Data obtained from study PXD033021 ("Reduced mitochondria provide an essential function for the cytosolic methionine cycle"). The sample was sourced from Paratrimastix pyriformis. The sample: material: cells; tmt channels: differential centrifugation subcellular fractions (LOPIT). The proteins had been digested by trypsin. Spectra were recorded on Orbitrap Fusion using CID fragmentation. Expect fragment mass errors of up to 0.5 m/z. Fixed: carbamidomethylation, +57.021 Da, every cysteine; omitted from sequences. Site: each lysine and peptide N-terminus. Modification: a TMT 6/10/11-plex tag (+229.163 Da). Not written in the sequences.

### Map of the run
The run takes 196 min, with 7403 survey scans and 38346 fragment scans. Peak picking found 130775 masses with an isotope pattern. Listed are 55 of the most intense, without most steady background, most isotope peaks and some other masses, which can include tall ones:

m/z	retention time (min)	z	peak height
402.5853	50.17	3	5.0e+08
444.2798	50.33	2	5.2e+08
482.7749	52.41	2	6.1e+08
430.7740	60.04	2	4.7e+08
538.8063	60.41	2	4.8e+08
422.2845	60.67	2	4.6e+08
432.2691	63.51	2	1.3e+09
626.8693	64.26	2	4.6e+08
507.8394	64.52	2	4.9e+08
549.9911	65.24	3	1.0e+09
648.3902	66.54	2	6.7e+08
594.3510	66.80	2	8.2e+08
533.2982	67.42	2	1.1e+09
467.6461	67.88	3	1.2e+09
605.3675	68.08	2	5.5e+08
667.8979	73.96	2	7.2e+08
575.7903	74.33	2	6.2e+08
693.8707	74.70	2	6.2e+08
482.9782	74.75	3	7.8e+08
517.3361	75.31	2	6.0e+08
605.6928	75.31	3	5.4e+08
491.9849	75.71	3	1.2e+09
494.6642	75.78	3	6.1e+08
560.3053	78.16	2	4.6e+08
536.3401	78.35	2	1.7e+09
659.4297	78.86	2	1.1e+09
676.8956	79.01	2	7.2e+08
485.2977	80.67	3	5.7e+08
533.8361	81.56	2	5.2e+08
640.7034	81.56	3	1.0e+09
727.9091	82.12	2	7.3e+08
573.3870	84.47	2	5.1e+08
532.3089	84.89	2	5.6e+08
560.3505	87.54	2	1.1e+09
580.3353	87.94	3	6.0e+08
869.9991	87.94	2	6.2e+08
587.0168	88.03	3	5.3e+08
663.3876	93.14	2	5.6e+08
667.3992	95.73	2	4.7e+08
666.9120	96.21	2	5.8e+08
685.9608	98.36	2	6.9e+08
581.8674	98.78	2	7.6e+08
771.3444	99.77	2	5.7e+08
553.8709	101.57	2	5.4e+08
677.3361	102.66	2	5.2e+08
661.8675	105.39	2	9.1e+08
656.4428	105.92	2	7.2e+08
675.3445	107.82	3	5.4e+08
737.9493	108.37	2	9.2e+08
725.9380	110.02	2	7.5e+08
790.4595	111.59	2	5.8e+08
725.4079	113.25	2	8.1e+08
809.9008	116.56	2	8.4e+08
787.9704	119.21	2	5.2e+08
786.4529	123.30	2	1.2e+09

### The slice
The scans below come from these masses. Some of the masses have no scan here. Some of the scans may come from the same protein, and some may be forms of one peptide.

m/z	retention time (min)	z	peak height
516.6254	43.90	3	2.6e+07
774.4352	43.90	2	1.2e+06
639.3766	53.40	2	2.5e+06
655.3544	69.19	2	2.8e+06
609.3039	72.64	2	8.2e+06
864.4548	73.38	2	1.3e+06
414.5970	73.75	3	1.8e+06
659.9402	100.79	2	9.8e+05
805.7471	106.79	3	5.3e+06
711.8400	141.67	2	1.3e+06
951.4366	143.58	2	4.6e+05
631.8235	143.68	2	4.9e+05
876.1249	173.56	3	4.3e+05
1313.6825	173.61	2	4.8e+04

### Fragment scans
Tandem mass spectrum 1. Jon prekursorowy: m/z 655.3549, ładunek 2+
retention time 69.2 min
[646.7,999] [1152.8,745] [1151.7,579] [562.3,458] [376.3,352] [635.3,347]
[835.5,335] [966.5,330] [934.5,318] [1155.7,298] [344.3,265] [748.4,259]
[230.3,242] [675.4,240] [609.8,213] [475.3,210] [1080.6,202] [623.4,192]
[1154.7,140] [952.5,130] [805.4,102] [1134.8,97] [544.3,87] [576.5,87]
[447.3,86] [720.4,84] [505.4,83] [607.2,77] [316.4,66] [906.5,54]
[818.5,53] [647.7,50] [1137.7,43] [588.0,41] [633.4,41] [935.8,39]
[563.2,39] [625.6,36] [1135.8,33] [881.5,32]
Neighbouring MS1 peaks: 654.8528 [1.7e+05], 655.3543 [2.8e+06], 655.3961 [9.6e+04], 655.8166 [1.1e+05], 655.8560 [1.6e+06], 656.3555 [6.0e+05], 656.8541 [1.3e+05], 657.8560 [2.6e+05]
Candidate sequences:
1) NMCIGEK 99%
Protein: peptidylprolyl isomerase (PAPYR_3226, A0ABQ8UN35)
Fragment assignments: 316.4 (a1) | 344.3 (b1) | 376.3 (y1) | 447.3 (a2) | 475.3 (b2) | 505.4 (y2) | 544.3 (y3-H2O) | 562.3 (y3) | 563.2 (y3 isotope) | 607.2 (a3) | 635.3 (b3) | 646.7 (precursor-H2O++) | 675.4 (y4) | 720.4 (a4) | 748.4 (b4) | 805.4 (b5) | 818.5 (y5-NH3) | 835.5 (y5) | 906.5 (a6) | 934.5 (b6) | 966.5 (y6)

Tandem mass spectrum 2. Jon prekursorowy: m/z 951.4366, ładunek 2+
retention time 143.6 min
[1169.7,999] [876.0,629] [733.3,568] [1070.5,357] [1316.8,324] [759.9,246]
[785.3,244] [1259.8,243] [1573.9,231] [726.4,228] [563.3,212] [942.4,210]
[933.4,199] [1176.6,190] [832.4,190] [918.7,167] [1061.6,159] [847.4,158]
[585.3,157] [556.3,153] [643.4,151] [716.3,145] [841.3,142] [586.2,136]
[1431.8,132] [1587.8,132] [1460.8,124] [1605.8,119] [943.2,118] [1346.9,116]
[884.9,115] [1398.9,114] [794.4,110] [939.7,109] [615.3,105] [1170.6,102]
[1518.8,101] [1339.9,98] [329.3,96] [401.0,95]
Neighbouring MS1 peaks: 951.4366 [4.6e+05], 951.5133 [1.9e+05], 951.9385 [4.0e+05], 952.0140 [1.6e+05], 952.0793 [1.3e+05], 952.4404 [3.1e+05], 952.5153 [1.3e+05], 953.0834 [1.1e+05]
Candidate sequences:
1) GYLYDTGAVFDSSYD 99%
Protein: peptidylprolyl isomerase (PAPYR_3226, A0ABQ8UN35)
Fragment assignments: 563.3 (b3) | 726.4 (b4) | 733.3 (y6) | 832.4 (y7) | 841.3 (b5) | 1061.6 (y10) | 1070.5 (b8) | 1169.7 (b9) | 1170.6 (b9 isotope) | 1176.6 (y11) | 1316.8 (b10) | 1431.8 (b11) | 1518.8 (b12) | 1587.8 (b13-H2O) | 1605.8 (b13)

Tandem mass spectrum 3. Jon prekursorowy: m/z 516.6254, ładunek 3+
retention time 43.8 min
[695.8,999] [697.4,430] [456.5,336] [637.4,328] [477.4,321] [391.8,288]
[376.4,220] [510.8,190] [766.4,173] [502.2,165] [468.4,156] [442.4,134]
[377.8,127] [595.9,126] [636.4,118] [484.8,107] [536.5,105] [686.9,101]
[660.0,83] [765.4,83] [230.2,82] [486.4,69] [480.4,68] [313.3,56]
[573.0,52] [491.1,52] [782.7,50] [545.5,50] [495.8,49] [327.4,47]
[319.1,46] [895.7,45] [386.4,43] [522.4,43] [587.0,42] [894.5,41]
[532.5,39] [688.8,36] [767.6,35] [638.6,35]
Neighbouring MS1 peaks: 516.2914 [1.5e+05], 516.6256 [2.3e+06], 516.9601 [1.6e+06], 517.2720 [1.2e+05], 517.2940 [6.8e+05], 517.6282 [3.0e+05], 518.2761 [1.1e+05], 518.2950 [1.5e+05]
Candidate sequences:
1) RVPAEECTK 99%
Protein: peptidylprolyl isomerase (PAPYR_3226, A0ABQ8UN35)
Fragment assignments: 327.4 (b4++) | 376.4 (y1) | 386.4 (b1) | 391.8 (b5++) | 456.5 (b6++) | 468.4 (b2-NH3) | 477.4 (y2) | 510.8 (precursor-H2O+++) | 532.5 (y7++) | 536.5 (b7++) | 587.0 (b8++) | 636.4 (b4-NH3) | 637.4 (y3) | 638.6 (y3 isotope) | 766.4 (y4) | 782.7 (b5) | 894.5 (b6-NH3)

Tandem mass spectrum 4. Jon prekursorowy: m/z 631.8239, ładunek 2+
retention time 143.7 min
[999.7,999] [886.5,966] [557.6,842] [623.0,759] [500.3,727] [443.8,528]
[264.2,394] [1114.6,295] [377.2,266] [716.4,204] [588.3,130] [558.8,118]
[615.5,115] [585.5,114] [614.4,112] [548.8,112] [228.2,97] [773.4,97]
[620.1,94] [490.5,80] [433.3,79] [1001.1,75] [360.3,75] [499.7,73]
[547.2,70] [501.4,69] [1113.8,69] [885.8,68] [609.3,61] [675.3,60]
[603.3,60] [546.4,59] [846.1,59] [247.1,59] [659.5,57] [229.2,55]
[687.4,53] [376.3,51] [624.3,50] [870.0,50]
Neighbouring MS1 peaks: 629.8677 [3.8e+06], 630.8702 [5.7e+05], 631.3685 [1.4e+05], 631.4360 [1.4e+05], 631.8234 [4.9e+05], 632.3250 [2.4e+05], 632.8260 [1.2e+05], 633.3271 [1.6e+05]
Candidate sequences:
1) GWDQGLLNM 99%
Protein: peptidylprolyl isomerase (PAPYR_3226, A0ABQ8UN35)
Fragment assignments: 247.1 (y2-NH3) | 264.2 (y2) | 360.3 (y3-NH3) | 377.2 (y3) | 490.5 (y4) | 547.2 (y5) | 588.3 (b3) | 623.0 (precursor-H2O++) | 675.3 (y6) | 716.4 (b4) | 773.4 (b5) | 886.5 (b6) | 999.7 (b7) | 1113.8 (b8)

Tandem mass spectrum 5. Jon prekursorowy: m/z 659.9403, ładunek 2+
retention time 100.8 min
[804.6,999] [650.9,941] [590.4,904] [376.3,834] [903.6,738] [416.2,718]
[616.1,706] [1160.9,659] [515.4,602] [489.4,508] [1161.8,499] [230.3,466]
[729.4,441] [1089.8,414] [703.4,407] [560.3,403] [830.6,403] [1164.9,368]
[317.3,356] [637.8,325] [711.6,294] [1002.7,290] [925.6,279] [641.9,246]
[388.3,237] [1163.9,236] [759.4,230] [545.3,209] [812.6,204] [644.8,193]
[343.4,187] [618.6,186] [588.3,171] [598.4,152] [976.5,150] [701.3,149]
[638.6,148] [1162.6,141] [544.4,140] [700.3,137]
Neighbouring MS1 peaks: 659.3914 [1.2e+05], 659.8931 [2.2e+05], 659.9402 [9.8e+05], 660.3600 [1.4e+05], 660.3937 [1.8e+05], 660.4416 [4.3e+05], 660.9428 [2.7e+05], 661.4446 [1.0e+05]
Candidate sequences:
1) SVVTLTIK 99%
Protein: Hapless 2 (PAPYR_8205, A0ABQ8UEL8)
Fragment assignments: 317.3 (b1) | 343.4 (y4-H2O++) | 376.3 (y1) | 388.3 (a2) | 416.2 (b2) | 489.4 (y2) | 515.4 (b3) | 590.4 (y3) | 598.4 (b4-H2O) | 650.9 (precursor-H2O++) | 703.4 (y4) | 729.4 (b5) | 804.6 (y5) | 812.6 (b6-H2O) | 830.6 (b6) | 903.6 (y6) | 925.6 (b7-H2O) | 1002.7 (y7)

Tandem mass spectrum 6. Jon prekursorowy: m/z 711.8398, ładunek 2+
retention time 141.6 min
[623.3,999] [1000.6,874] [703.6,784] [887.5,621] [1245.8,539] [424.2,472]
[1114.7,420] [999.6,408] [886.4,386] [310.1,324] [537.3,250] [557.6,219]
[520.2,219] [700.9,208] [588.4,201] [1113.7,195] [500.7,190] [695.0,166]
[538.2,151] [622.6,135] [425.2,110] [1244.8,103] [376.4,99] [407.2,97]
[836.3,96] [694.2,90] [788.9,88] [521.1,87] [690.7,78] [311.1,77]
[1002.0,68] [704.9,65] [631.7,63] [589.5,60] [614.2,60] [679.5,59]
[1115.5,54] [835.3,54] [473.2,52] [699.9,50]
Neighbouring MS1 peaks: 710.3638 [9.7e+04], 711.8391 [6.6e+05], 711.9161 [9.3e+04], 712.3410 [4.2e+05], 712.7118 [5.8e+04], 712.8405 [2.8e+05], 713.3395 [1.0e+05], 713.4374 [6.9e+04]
Compared with scan 4, the neutral mass is about 160.03 Da heavier. Shared peaks include scan 4's b3, b6, b7 and b8. Shifted by that mass: that scan's y2 to 424.2 (y3 here), y3 to 537.3 (y4 here), y6 to 835.3 (y7 here).
Candidate sequences:
1) GWDQGLLNMC 99%
Protein: peptidylprolyl isomerase (PAPYR_3226, A0ABQ8UN35)
Fragment assignments: 310.1 (y2) | 407.2 (y3-NH3) | 424.2 (y3) | 425.2 (y3 isotope) | 520.2 (y4-NH3) | 521.1 (y4-NH3 isotope) | 537.3 (y4) | 588.4 (b3) | 589.5 (b3 isotope) | 835.3 (y7) | 886.4 (b6) | 999.6 (b7) | 1113.7 (b8) | 1244.8 (b9)

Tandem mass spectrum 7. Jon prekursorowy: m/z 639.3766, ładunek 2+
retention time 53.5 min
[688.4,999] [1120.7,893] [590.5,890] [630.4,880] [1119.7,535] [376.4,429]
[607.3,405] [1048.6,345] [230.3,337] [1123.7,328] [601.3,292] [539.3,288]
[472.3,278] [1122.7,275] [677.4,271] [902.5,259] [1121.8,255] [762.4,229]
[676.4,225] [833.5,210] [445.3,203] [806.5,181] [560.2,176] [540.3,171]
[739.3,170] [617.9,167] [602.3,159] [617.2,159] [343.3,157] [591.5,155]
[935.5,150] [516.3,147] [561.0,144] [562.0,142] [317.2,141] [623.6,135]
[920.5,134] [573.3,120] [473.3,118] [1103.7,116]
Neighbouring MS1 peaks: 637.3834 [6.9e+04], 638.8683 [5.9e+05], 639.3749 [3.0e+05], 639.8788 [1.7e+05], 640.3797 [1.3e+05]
Candidate sequences:
1) SQAGDTLK 99%
Protein: peptidylprolyl isomerase (PAPYR_3226, A0ABQ8UN35)
Fragment assignments: 317.2 (b1) | 376.4 (y1) | 445.3 (b2) | 472.3 (y2-NH3 or y7-H2O++) | 516.3 (b3) | 573.3 (b4) | 590.5 (y3) | 591.5 (y3 isotope) | 630.4 (precursor-H2O++) | 688.4 (b5) | 762.4 (y5) | 833.5 (y6) | 902.5 (b7)

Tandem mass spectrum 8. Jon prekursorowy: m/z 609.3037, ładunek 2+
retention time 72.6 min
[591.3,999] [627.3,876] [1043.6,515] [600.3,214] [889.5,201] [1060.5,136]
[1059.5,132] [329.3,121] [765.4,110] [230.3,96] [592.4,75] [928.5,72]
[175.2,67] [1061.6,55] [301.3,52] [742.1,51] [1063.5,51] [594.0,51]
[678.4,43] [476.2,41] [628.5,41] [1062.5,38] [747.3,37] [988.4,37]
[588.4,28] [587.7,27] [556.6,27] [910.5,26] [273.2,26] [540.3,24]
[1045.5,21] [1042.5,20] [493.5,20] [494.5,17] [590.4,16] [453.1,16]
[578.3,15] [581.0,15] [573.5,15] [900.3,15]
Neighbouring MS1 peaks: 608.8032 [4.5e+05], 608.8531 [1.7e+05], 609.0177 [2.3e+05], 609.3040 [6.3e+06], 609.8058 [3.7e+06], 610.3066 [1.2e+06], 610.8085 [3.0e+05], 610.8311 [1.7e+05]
Candidate sequences:
1) VFDSSYDR 99%
Protein: peptidylprolyl isomerase (PAPYR_3226, A0ABQ8UN35)
Fragment assignments: 175.2 (y1) | 273.2 (y2-NH3) | 301.3 (a1) | 329.3 (b1) | 476.2 (b2) | 540.3 (y4) | 591.3 (b3) | 592.4 (b3 isotope) | 600.3 (precursor-H2O++) | 627.3 (y5) | 678.4 (b4) | 747.3 (b5-H2O) | 765.4 (b5) | 889.5 (y7) | 910.5 (b6-H2O) | 928.5 (b6) | 1043.6 (b7)

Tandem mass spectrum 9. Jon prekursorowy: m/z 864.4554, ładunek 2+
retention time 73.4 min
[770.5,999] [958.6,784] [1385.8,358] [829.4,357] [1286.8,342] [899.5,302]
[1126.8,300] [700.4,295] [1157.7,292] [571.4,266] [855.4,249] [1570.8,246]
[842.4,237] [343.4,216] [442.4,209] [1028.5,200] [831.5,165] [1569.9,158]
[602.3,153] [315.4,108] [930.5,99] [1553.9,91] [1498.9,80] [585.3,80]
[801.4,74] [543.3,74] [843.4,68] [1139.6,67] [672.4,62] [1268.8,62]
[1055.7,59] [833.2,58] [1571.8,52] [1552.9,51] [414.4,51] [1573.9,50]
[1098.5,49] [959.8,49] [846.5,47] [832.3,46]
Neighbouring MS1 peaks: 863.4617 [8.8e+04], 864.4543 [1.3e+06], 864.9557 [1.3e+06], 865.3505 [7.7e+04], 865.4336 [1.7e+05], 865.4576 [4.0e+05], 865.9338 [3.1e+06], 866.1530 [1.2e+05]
Candidate sequences:
1) LVEEEEPAPTTGAR 99%
Protein: Uncharacterized protein (PAPYR_5752, A0ABQ8ULG7)
Fragment assignments: 315.4 (a1) | 343.4 (b1) | 414.4 (a2) | 442.4 (b2) | 543.3 (a3) | 571.4 (b3) | 585.3 (y6-NH3) | 602.3 (y6) | 672.4 (a4) | 700.4 (b4) | 770.5 (y8) | 801.4 (a5) | 829.4 (b5) | 855.4 (precursor-H2O++) | 899.5 (y9) | 930.5 (a6) | 958.6 (b6) | 959.8 (b6 isotope) | 1028.5 (y10) | 1055.7 (b7) | 1126.8 (b8) | 1139.6 (y11-H2O) | 1157.7 (y11) | 1268.8 (y12-H2O) | 1286.8 (y12) | 1385.8 (y13) | 1553.9 (b13)

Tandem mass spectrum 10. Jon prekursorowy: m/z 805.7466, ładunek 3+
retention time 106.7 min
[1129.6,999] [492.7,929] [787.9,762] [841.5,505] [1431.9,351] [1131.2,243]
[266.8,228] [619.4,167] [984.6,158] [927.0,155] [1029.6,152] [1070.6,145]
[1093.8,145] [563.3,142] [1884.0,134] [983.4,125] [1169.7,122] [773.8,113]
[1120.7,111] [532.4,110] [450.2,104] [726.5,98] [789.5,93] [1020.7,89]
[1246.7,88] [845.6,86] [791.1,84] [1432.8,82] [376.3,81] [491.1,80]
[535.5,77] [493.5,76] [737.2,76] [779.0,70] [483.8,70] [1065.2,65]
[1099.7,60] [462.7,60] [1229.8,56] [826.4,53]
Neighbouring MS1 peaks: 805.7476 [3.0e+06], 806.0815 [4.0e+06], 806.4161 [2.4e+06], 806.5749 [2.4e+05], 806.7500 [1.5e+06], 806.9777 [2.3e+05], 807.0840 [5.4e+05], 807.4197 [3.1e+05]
Compared with scan 2, this peptide measures about 513.36 Da heavier. Recurring here: that scan's b3, b4, b5, b8, b9 and b11. Shifted by that mass: scan 2's y6 to 1246.7 (y8 here).
Candidate sequences:
1) GYLYDTGAVFDSSYDRK 99%
Protein: peptidylprolyl isomerase (PAPYR_3226, A0ABQ8UN35)
Fragment assignments: 266.8 (y2++) | 376.3 (y1) | 450.2 (b2) | 483.8 (y6-H2O++) | 532.4 (y2) | 535.5 (a3) | 563.3 (b3) | 726.5 (b4) | 737.2 (y11++) | 779.0 (y12-H2O++) | 787.9 (y12++) | 841.5 (b5) | 845.6 (y13++) | 927.0 (y14++) | 983.4 (y15++) | 984.6 (y6) | 1020.7 (b16++) | 1065.2 (y16++) | 1070.6 (b8) | 1099.7 (y7) | 1169.7 (b9) | 1229.8 (y8-NH3) | 1246.7 (y8) | 1431.9 (b11) | 1432.8 (b11 isotope) | 1884.0 (b15)

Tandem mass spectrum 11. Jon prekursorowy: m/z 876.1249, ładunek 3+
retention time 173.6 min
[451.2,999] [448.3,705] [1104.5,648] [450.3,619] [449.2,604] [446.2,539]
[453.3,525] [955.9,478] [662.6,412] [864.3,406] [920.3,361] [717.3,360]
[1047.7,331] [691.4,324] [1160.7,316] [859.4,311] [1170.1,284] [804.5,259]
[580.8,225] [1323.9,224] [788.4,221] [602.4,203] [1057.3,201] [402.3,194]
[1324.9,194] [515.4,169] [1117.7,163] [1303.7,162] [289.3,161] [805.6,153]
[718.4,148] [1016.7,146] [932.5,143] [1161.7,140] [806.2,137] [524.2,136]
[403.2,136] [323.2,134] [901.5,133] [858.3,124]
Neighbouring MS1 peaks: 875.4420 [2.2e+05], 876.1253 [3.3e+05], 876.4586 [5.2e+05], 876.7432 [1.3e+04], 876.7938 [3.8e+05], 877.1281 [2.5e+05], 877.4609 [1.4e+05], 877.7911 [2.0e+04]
Candidate sequences:
1) GYGALLQDLYGETDLADSLLNR 99%
Protein: TmcB/TmcC TPR repeats domain-containing protein (PAPYR_12713, A0ABQ8U563)
Fragment assignments: 289.3 (y2) | 402.3 (y3) | 450.3 (b2) | 451.2 (y8++) | 515.4 (y4) | 602.4 (y5) | 662.6 (b10++) | 691.4 (b5) | 717.3 (y6) | 718.4 (y6 isotope) | 788.4 (y7) | 804.5 (b6) | 805.6 (b6 isotope) | 806.2 (b13++) | 901.5 (y8) | 920.3 (b15++) | 932.5 (b7) | 955.9 (b16++) | 1016.7 (y9) | 1047.7 (b8 or b18-H2O++) | 1117.7 (y10) | 1160.7 (b9) | 1161.7 (b9 isotope) | 1303.7 (y12) | 1323.9 (b10) | 1324.9 (b10 isotope)

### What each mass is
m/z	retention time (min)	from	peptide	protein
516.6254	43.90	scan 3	RVPAEECTK	peptidylprolyl isomerase (A0ABQ8UN35)
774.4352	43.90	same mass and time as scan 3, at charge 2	RVPAEECTK	peptidylprolyl isomerase (A0ABQ8UN35)
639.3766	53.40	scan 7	SQAGDTLK	peptidylprolyl isomerase (A0ABQ8UN35)
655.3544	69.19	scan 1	NMCIGEK	peptidylprolyl isomerase (A0ABQ8UN35)
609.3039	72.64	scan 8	VFDSSYDR	peptidylprolyl isomerase (A0ABQ8UN35)
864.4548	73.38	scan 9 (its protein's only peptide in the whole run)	LVEEEEPAPTTGAR	Uncharacterized protein (A0ABQ8ULG7) (rests on one peptide)
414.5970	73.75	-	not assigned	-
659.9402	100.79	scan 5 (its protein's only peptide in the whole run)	SVVTLTIK	Hapless 2 (A0ABQ8UEL8) (rests on one peptide)
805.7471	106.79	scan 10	GYLYDTGAVFDSSYDRK	peptidylprolyl isomerase (A0ABQ8UN35)
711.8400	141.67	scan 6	GWDQGLLNMC	peptidylprolyl isomerase (A0ABQ8UN35)
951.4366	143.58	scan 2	GYLYDTGAVFDSSYD	peptidylprolyl isomerase (A0ABQ8UN35)
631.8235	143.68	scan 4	GWDQGLLNM	peptidylprolyl isomerase (A0ABQ8UN35)
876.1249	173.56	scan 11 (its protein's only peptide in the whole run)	GYGALLQDLYGETDLADSLLNR	TmcB/TmcC TPR repeats domain-containing protein (A0ABQ8U563) (rests on one peptide)
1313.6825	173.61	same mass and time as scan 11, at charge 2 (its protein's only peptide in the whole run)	GYGALLQDLYGETDLADSLLNR	TmcB/TmcC TPR repeats domain-containing protein (A0ABQ8U563) (rests on one peptide)

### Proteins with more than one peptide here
- Scans 1, 2, 3, 4, 6, 7, 8 and 10: 8 peptides of peptidylprolyl isomerase (PAPYR_3226, A0ABQ8UN35). These scans cover residues 40-48, 50-57, 62-78 and 93-106 of its 148 residues.